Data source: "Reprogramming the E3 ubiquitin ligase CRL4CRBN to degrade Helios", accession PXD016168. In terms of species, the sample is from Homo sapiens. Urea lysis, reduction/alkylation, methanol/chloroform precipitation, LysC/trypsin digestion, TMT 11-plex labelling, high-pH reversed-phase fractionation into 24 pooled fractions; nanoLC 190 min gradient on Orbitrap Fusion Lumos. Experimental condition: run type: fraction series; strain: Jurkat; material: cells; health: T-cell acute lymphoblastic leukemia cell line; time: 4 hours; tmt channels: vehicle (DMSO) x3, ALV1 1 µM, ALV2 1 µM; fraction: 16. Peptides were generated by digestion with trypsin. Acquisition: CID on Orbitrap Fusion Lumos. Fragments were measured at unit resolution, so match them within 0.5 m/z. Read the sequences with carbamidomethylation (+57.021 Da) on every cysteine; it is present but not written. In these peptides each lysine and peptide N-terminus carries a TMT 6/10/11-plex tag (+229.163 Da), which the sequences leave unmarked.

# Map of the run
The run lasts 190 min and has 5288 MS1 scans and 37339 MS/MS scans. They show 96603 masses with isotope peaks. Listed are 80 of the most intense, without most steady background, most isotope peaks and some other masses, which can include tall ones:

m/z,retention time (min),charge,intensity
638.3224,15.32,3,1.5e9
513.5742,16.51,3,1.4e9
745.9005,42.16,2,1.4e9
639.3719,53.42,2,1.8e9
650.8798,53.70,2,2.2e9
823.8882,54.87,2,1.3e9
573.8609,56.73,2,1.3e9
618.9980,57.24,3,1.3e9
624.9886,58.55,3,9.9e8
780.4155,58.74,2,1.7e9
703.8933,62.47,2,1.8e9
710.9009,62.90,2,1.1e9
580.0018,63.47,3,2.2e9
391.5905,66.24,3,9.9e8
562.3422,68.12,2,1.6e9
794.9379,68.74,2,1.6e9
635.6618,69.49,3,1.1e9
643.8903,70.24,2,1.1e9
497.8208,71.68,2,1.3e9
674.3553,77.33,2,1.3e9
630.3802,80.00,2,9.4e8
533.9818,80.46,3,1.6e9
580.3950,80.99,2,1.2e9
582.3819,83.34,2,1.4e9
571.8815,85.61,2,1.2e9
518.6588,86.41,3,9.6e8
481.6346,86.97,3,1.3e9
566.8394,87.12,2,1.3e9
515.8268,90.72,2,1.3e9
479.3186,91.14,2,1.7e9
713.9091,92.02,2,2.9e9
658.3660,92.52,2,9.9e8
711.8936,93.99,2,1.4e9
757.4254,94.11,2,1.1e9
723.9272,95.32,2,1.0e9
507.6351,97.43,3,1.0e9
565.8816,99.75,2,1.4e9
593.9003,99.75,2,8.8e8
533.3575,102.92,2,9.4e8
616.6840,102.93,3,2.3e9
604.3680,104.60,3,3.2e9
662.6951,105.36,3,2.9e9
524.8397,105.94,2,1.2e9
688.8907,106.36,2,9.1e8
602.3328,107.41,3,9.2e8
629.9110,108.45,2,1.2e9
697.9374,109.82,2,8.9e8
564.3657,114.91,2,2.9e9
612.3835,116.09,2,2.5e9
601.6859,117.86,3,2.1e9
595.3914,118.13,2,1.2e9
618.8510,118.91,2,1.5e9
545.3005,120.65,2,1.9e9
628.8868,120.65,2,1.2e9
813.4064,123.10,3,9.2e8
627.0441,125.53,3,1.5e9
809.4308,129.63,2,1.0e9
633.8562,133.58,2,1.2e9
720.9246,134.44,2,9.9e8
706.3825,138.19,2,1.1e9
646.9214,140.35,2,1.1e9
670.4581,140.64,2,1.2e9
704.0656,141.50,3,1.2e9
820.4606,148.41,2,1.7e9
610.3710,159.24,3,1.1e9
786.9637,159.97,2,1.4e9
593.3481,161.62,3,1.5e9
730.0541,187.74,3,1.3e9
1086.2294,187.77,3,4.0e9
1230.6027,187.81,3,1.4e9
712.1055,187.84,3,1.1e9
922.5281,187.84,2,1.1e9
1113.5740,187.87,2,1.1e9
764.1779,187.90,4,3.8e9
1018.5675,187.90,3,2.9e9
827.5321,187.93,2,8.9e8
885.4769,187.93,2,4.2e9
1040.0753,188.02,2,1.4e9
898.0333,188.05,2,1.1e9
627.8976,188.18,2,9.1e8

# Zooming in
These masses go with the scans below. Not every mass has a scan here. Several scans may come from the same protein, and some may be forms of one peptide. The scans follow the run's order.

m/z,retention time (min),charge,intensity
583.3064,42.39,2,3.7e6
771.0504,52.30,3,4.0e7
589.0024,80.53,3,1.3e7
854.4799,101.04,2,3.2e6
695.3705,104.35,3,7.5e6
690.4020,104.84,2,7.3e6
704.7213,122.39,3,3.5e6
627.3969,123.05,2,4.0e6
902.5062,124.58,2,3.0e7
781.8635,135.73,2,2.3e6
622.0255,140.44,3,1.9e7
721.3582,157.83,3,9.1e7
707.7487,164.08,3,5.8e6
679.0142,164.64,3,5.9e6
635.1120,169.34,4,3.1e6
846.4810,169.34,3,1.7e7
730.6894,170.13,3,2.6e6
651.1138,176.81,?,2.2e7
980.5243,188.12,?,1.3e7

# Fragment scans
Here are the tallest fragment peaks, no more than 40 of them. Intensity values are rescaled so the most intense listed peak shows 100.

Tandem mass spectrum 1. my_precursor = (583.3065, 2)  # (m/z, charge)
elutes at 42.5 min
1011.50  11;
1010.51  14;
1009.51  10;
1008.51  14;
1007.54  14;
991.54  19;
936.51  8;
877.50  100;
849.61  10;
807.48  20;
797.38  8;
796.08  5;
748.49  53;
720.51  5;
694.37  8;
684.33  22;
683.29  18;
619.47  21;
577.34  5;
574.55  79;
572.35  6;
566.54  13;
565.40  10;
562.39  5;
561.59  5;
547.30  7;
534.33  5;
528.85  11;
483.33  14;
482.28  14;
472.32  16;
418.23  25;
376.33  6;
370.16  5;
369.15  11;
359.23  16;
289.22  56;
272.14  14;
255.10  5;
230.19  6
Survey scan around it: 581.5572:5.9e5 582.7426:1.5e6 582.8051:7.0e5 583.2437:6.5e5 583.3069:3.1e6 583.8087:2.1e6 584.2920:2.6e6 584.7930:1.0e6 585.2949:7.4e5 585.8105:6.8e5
Best candidate: ELFEENR (prob. 99%)
Peaks accounted for: 289.22 = y2, 418.23 = y3, 547.30 = y4, 694.37 = y5, 807.48 = y6, 359.23 = b1, 472.32 = b2, 619.47 = b3, 748.49 = b4, 877.50 = b5, 991.54 = b6, 272.14 = y2-NH3, 720.51 = a4, 574.55 = p-H2O^2+

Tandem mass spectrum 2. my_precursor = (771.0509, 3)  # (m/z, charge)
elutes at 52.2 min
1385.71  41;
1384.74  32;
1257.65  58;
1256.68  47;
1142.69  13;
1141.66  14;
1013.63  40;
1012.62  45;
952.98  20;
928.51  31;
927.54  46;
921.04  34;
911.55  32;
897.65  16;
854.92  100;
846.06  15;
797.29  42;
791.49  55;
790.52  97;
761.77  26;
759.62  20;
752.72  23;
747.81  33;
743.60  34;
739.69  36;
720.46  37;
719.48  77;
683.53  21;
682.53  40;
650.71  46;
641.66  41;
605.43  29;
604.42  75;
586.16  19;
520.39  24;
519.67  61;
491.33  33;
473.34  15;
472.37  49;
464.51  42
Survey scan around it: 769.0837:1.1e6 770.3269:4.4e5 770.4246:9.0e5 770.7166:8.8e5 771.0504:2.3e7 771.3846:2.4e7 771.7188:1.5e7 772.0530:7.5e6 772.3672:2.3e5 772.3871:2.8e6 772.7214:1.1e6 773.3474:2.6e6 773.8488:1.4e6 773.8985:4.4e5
Best candidate: LEPLSQDEDQHADLTQSR (prob. 99%)
Peaks accounted for: 491.33 = y4, 604.42 = y5, 719.48 = y6, 790.52 = y7, 927.54 = y8, 464.51 = y8^2+, 586.16 = y10^2+, 650.71 = y11^2+, 472.37 = b2, 682.53 = b4, 897.65 = b6, 1012.62 = b7, 1141.66 = b8, 1256.68 = b9, 1384.74 = b10, 761.77 = b11^2+, 797.29 = b12^2+, 752.72 = b11-H2O^2+, 605.43 = y5 isotope, 683.53 = b4 isotope, 720.46 = y6 isotope, 791.49 = y7 isotope, 928.51 = y8 isotope

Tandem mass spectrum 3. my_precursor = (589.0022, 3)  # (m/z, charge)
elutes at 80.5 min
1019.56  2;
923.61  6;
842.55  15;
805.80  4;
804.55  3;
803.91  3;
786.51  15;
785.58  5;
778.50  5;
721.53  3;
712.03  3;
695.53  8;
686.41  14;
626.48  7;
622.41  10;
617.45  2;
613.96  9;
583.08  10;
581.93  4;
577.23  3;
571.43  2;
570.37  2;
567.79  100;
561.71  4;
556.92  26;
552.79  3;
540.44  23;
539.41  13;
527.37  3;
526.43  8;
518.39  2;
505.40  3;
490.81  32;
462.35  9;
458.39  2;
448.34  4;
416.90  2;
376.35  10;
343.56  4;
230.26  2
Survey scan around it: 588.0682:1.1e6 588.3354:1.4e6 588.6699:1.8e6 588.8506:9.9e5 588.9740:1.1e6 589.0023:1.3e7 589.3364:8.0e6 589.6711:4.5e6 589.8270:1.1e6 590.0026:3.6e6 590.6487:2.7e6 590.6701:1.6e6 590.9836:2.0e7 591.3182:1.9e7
Best candidate: ILAVCHGVM(ox)YK (prob. 99%)
Peaks accounted for: 376.35 = y1, 539.41 = y2, 686.41 = y3, 785.58 = y4, 842.55 = y5, 570.37 = y7^2+, 712.03 = y10^2+, 626.48 = b4, 786.51 = b5, 923.61 = b6, 462.35 = b6^2+, 540.44 = b8^2+, 613.96 = b9^2+, 695.53 = b10^2+, 583.08 = p-H2O^3+

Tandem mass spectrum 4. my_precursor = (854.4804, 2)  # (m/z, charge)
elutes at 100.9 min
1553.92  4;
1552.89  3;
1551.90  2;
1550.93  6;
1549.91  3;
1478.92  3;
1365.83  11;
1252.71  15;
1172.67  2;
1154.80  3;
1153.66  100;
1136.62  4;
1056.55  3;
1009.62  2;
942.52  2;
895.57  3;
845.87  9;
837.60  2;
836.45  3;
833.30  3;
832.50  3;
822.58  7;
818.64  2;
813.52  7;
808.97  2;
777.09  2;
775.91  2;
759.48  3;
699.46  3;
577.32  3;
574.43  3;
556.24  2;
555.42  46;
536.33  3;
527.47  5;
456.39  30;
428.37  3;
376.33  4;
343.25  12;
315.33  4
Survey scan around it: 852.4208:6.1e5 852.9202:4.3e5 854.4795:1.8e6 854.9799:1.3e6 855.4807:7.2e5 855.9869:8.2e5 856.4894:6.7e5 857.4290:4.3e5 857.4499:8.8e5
Best candidate: LLVPNENYCK (prob. 99%)
Peaks accounted for: 376.33 = y1, 536.33 = y2, 699.46 = y3, 813.52 = y4, 942.52 = y5, 1056.55 = y6, 1153.66 = y7, 577.32 = y7^2+, 1252.71 = y8, 1365.83 = y9, 343.25 = b1, 456.39 = b2, 555.42 = b3, 895.57 = b6, 1009.62 = b7, 1172.67 = b8, 1136.62 = y7-NH3, 315.33 = a1, 428.37 = a2, 527.47 = a3, 845.87 = p-H2O^2+, 556.24 = b3 isotope

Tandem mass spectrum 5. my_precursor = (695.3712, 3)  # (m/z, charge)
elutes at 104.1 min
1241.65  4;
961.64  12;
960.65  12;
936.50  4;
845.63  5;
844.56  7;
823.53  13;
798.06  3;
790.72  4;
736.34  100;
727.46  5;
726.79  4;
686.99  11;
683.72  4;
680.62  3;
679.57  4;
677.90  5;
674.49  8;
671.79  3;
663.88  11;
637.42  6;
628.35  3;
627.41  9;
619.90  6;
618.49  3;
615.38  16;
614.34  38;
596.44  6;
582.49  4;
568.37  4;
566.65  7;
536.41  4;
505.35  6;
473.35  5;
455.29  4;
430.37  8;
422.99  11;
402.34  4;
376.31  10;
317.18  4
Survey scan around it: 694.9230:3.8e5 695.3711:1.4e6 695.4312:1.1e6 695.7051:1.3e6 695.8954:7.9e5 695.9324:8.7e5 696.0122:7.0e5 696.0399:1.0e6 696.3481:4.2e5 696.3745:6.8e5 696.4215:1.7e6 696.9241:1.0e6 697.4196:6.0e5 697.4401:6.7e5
Best candidate: unassigned

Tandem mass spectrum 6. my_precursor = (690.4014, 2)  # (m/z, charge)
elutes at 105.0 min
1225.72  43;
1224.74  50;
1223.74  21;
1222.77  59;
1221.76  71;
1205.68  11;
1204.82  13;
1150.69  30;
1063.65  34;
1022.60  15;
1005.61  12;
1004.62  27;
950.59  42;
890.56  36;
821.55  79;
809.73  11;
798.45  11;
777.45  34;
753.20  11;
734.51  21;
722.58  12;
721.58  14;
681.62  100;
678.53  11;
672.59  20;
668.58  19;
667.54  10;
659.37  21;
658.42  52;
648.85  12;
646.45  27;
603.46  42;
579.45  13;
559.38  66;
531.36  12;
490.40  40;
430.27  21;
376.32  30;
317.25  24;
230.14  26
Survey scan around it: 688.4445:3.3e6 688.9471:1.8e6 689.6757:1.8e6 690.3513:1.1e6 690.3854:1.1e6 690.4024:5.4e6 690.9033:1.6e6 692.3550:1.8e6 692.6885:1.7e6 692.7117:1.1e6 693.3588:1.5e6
Best candidate: SLESMLNK (prob. 99%)
Peaks accounted for: 376.32 = y1, 490.40 = y2, 603.46 = y3, 734.51 = y4, 821.55 = y5, 950.59 = y6, 1063.65 = y7, 317.25 = b1, 430.27 = b2, 559.38 = b3, 646.45 = b4, 777.45 = b5, 890.56 = b6, 1004.62 = b7, 531.36 = a3, 681.62 = p-H2O^2+, 1005.61 = b7 isotope

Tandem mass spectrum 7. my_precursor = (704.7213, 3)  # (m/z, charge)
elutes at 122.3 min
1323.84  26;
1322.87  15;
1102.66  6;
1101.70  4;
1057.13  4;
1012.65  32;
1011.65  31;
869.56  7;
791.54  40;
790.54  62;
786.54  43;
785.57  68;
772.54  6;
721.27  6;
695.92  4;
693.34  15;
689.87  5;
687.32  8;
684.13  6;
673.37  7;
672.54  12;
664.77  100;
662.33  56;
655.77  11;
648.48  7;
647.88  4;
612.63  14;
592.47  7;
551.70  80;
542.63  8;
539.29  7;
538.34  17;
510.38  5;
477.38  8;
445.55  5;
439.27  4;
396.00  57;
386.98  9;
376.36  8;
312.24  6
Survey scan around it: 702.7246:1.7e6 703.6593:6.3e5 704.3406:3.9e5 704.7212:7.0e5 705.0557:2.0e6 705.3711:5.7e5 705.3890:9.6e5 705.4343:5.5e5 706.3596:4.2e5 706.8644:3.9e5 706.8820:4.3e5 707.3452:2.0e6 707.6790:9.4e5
Best candidate: EEALLPEPDVPTDTK (prob. 99%)
Peaks accounted for: 376.36 = y1, 477.38 = y2, 592.47 = y3, 693.34 = y4, 790.54 = y5, 396.00 = y5^2+, 445.55 = y6^2+, 1101.70 = y8, 551.70 = y8^2+, 664.77 = y10^2+, 721.27 = y11^2+, 672.54 = b4, 785.57 = b5, 1011.65 = b7, 612.63 = b9^2+, 1322.87 = b10, 662.33 = b10^2+, 772.54 = y5-H2O, 386.98 = y5-H2O^2+, 655.77 = y10-H2O^2+ or y10-NH3^2+, 786.54 = b5 isotope, 791.54 = y5 isotope

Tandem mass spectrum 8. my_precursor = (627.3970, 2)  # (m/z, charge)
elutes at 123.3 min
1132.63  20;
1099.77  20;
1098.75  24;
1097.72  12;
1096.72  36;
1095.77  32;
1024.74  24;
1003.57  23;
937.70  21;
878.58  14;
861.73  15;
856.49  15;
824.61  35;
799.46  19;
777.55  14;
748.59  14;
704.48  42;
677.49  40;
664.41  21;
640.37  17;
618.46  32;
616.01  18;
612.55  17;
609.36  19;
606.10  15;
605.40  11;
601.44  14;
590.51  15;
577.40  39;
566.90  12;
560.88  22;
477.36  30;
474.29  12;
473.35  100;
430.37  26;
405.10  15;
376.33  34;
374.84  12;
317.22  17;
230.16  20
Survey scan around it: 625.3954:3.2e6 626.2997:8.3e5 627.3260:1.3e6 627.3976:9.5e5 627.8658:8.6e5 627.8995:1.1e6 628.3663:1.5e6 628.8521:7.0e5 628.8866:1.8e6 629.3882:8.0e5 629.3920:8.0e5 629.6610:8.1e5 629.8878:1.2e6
Best candidate: SLFSITK (prob. 99%)
Peaks accounted for: 376.33 = y1, 477.36 = y2, 590.51 = y3, 677.49 = y4, 824.61 = y5, 937.70 = y6, 317.22 = b1, 430.37 = b2, 577.40 = b3, 664.41 = b4, 777.55 = b5, 878.58 = b6, 618.46 = p-H2O^2+

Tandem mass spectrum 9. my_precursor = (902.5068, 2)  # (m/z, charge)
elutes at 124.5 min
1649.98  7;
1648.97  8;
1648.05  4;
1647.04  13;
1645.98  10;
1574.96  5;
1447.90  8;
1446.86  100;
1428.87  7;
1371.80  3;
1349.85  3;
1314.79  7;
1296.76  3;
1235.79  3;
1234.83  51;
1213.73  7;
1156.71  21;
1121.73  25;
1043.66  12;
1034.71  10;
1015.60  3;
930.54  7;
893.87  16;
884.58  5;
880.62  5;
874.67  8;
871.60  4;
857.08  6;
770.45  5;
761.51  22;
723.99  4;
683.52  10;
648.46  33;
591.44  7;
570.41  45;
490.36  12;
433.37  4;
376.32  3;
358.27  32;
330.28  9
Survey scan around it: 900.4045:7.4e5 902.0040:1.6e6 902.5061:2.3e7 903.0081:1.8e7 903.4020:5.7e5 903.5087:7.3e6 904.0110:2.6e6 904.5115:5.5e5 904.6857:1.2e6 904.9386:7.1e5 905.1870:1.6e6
Best candidate: QPDISCILGTGGK (prob. 99%)
Peaks accounted for: 376.32 = y1, 433.37 = y2, 490.36 = y3, 591.44 = y4, 648.46 = y5, 761.51 = y6, 874.67 = y7, 1034.71 = y8, 1121.73 = y9, 1234.83 = y10, 1349.85 = y11, 1446.86 = y12, 723.99 = y12^2+, 358.27 = b1, 570.41 = b3, 683.52 = b4, 770.45 = b5, 930.54 = b6, 1043.66 = b7, 1156.71 = b8, 1213.73 = b9, 1314.79 = b10, 1371.80 = b11, 1296.76 = b10-H2O, 330.28 = a1, 1015.60 = a7, 893.87 = p-H2O^2+, 1235.79 = y10 isotope, 1447.90 = y12 isotope

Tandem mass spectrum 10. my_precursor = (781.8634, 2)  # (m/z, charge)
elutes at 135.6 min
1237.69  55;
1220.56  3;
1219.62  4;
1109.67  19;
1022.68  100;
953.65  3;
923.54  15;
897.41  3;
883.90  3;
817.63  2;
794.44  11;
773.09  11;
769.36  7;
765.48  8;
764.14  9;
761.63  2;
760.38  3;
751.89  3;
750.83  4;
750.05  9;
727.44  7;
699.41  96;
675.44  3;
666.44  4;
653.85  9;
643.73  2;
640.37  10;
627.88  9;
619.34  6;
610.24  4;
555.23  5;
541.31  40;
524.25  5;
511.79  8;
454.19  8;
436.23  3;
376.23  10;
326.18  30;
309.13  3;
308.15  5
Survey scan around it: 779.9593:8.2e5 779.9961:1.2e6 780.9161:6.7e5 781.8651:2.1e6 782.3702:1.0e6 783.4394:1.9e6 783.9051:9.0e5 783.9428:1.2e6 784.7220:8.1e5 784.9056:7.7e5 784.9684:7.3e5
Best candidate: ICYQEVSQCF (prob. 99%)
Peaks accounted for: 326.18 = y2, 454.19 = y3, 541.31 = y4, 640.37 = y5, 769.36 = y6, 897.41 = y7, 666.44 = b3, 794.44 = b4, 923.54 = b5, 1022.68 = b6, 1109.67 = b7, 1237.69 = b8, 308.15 = y2-H2O, 436.23 = y3-H2O, 524.25 = y4-NH3, 1219.62 = b8-H2O, 773.09 = p-H2O^2+

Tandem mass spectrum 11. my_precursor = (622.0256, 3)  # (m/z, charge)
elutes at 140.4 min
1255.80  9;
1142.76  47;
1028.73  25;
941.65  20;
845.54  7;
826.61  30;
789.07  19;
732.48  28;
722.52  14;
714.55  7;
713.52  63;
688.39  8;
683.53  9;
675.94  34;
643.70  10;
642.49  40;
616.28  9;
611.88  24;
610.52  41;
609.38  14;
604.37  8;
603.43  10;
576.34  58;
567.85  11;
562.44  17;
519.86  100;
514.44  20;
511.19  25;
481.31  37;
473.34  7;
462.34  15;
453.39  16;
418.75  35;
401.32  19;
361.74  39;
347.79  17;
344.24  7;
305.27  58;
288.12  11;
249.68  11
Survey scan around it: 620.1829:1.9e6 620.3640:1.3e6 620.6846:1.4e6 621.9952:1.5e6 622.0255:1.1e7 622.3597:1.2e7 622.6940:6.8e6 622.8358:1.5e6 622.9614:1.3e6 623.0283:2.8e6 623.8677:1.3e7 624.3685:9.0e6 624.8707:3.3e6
Best candidate: NHQINSDLAQLLLR (prob. 99%)
Peaks accounted for: 288.12 = y2, 401.32 = y3, 514.44 = y4, 642.49 = y5, 713.52 = y6, 826.61 = y7, 941.65 = y8, 1028.73 = y9, 1142.76 = y10, 1255.80 = y11, 344.24 = b1, 481.31 = b2, 609.38 = b3, 305.27 = b3^2+, 722.52 = b4, 361.74 = b4^2+, 418.75 = b5^2+, 519.86 = b7^2+, 576.34 = b8^2+, 611.88 = b9^2+, 675.94 = b10^2+, 732.48 = b11^2+, 789.07 = b12^2+, 845.54 = b13^2+, 683.53 = y12-H2O^2+, 453.39 = a2 or b6-H2O^2+, 462.34 = b6^2+ or y8-H2O^2+, 616.28 = p-H2O^3+, 714.55 = y6 isotope

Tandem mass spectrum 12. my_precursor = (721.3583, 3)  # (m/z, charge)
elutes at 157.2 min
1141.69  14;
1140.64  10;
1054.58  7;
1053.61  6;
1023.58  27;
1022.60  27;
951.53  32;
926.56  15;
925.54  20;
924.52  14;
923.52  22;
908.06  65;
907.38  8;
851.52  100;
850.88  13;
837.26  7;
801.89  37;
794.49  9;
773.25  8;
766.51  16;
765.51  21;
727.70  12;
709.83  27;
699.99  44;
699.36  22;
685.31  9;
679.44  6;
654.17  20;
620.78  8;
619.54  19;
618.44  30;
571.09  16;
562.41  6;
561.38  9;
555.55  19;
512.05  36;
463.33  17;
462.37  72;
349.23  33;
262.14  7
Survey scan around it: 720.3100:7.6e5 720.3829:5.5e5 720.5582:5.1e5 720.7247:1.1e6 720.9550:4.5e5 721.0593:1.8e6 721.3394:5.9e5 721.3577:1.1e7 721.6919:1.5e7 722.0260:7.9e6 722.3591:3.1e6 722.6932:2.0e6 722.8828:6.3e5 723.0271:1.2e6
Against scan 10, the neutral mass is about 599.34 Da heavier. Recurring here: that scan's b4, b5 and b6. Moved by the same mass: that scan's y2 to 925.54 (y8 here), y3 to 1053.61 (y9 here), y4 to 1140.64 (y10 here).
Best candidate: ICYQEVSQCFGVLSSR (prob. 99%)
Peaks accounted for: 262.14 = y2, 349.23 = y3, 462.37 = y4, 561.38 = y5, 618.44 = y6, 765.51 = y7, 925.54 = y8, 1053.61 = y9, 1140.64 = y10, 571.09 = y10^2+, 685.31 = y12^2+, 794.49 = b4, 923.52 = b5, 1022.60 = b6, 512.05 = b6^2+, 555.55 = b7^2+, 699.36 = b9^2+, 773.25 = b10^2+, 850.88 = b12^2+, 907.38 = b13^2+, 924.52 = b5 isotope

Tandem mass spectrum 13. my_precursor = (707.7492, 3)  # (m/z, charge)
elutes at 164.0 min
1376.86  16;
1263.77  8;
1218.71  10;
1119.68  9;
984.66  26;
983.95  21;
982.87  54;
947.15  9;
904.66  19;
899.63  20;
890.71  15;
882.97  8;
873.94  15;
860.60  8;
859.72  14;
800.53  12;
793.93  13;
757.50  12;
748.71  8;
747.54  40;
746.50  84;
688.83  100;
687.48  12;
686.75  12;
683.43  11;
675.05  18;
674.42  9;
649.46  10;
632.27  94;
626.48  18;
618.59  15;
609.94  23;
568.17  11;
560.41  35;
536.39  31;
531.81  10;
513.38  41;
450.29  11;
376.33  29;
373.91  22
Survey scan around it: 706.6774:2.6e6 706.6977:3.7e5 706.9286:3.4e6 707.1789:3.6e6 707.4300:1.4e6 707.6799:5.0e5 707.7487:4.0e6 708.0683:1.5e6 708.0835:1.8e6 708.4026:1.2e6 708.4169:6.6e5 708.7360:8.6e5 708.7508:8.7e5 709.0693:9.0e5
Best candidate: IFRPEVYQLPICK (prob. 99%)
Peaks accounted for: 376.33 = y1, 536.39 = y2, 649.46 = y3, 746.50 = y4, 373.91 = y4^2+, 859.72 = y5, 568.17 = b7^2+, 632.27 = b8^2+, 688.83 = b9^2+, 793.93 = b11^2+, 873.94 = b12^2+, 618.59 = a3, 747.54 = y4 isotope, 860.60 = y5 isotope

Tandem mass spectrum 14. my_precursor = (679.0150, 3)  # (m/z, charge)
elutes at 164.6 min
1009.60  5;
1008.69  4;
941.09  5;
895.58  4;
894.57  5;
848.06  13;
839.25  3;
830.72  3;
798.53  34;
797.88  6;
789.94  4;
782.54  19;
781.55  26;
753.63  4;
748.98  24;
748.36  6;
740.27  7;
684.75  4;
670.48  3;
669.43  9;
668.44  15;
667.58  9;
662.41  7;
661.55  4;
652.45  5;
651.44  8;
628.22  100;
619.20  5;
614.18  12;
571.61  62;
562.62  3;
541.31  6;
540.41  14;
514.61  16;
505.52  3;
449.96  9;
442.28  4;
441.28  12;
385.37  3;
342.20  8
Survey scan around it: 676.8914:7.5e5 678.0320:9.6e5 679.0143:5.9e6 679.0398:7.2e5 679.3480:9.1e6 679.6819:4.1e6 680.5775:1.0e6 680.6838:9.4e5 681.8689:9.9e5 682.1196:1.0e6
Best candidate: HLCEEENLLQVVWH (prob. 99%)
Peaks accounted for: 342.20 = y2, 441.28 = y3, 540.41 = y4, 668.44 = y5, 781.55 = y6, 894.57 = y7, 1008.69 = y8, 385.37 = b4^2+, 449.96 = b5^2+, 514.61 = b6^2+, 571.61 = b7^2+, 628.22 = b8^2+, 748.36 = b10^2+, 797.88 = b11^2+, 651.44 = y5-NH3, 1009.60 = b6-H2O, 442.28 = y3 isotope, 541.31 = y4 isotope, 669.43 = y5 isotope

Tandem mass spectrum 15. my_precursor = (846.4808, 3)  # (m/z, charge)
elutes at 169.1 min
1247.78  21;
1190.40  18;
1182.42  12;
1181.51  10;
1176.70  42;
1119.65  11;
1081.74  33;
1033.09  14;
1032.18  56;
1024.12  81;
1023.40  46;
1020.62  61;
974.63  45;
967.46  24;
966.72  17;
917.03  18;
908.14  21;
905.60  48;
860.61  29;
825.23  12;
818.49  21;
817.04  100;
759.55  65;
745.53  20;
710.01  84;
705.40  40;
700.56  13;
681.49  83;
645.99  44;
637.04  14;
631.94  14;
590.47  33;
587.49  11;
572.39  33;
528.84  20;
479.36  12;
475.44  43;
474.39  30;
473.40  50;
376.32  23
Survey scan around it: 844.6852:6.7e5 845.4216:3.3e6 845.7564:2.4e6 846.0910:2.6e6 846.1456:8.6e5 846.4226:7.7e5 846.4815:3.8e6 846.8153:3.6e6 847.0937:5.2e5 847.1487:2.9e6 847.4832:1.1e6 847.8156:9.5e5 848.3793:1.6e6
Best candidate: KLPCVSFAGVDSLDDVK (prob. 99%)
Peaks accounted for: 376.32 = y1, 475.44 = y2, 590.47 = y3, 705.40 = y4, 818.49 = y5, 905.60 = y6, 1020.62 = y7, 1119.65 = y8, 1176.70 = y9, 1247.78 = y10, 587.49 = b1, 700.56 = b2, 479.36 = b4^2+, 528.84 = b5^2+, 645.99 = b7^2+, 681.49 = b8^2+, 710.01 = b9^2+, 759.55 = b10^2+, 817.04 = b11^2+, 860.61 = b12^2+, 917.03 = b13^2+, 974.63 = b14^2+, 1032.18 = b15^2+, 1081.74 = b16^2+, 908.14 = b13-H2O^2+, 572.39 = b6^2+ or y3-H2O

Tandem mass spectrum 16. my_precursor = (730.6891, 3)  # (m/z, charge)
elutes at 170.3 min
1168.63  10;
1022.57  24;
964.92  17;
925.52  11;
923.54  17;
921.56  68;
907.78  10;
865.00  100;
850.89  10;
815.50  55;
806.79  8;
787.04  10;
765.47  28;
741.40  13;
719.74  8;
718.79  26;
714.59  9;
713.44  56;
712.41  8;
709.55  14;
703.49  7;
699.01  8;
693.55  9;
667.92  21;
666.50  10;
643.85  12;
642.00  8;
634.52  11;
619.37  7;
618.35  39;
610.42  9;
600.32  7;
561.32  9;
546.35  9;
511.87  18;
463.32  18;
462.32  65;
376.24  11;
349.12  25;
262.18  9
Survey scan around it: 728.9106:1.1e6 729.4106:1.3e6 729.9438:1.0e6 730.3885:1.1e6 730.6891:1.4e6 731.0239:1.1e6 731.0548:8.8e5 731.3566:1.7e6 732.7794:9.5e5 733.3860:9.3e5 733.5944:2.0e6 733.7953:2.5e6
Relative to scan 12, the neutral mass is about 27.99 Da heavier. Recurring here: scan 12's b6^2+, y2, y3, y4, y5, y6, y7 and y8. Shifted by that mass, divided by the ion's charge: scan 12's b9^2+ to 713.44, b10^2+ to 787.04, b12^2+ to 865.00, b13^2+ to 921.56, y10 to 1168.63.
Best candidate: ICYQEVS(fo)QCFGVLSSR (prob. 85%)
Peaks accounted for: 262.18 = y2, 349.12 = y3, 462.32 = y4, 561.32 = y5, 618.35 = y6, 765.47 = y7, 925.52 = y8, 1168.63 = y10, 634.52 = y11^2+, 699.01 = y12^2+, 666.50 = b3, 923.54 = b5, 1022.57 = b6, 511.87 = b6^2+, 713.44 = b9^2+, 787.04 = b10^2+, 815.50 = b11^2+, 865.00 = b12^2+, 921.56 = b13^2+, 964.92 = b14^2+, 600.32 = y6-H2O, 619.37 = y6 isotope

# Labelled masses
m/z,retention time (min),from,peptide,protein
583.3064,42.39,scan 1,ELFEENR,TASOR
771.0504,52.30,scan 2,LEPLSQDEDQHADLTQSR,DHPS
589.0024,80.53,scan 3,ILAVCHGVM(ox)YK,TUBGCP4
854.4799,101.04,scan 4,LLVPNENYCK,DHPS
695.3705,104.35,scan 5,not assigned,-
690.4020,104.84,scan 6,SLESMLNK,TASOR
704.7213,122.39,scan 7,EEALLPEPDVPTDTK,BACH2
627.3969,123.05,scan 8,SLFSITK,BACH2
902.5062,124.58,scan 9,QPDISCILGTGGK,NUP107
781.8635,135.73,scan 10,ICYQEVSQCF,DDB1
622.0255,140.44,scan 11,NHQINSDLAQLLLR,TUBGCP4
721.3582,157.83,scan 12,ICYQEVSQCFGVLSSR,DDB1
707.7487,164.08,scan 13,IFRPEVYQLPICK,TASOR
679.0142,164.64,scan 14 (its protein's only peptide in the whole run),HLCEEENLLQVVWH,EXOC1 (rests on one peptide)
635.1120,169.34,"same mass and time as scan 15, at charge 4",KLPCVSFAGVDSLDDVK,TASOR
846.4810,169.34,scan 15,KLPCVSFAGVDSLDDVK,TASOR
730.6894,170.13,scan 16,ICYQEVS(fo)QCFGVLSSR,DDB1
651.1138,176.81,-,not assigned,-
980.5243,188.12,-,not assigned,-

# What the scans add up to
- Scans 1, 6, 13 and 15: 4 peptides of Protein TASOR (TASOR, Q9UK61). These scans cover residues 259-266, 606-618, 621-627 and 1299-1315 of its 1670 residues.
- Scans 2 and 4: 2 peptides of Deoxyhypusine synthase (DHPS, P49366). These scans cover residues 74-91 and 169-178 of its 369 residues.
- Scans 3 and 11: 2 peptides of Gamma-tubulin complex component 4 (TUBGCP4, Q9UGJ1). These scans cover residues 175-185 and 635-648 of its 667 residues.
- Scans 7 and 8: 2 peptides of Transcription regulator protein BACH2 (BACH2, Q9BYV9). These scans cover residues 203-217 and 343-349 of its 841 residues.
- Scans 10, 12 and 16: 2 peptides of DNA damage-binding protein 1 (DDB1, Q16531). These scans cover residues 724-739 of its 1140 residues.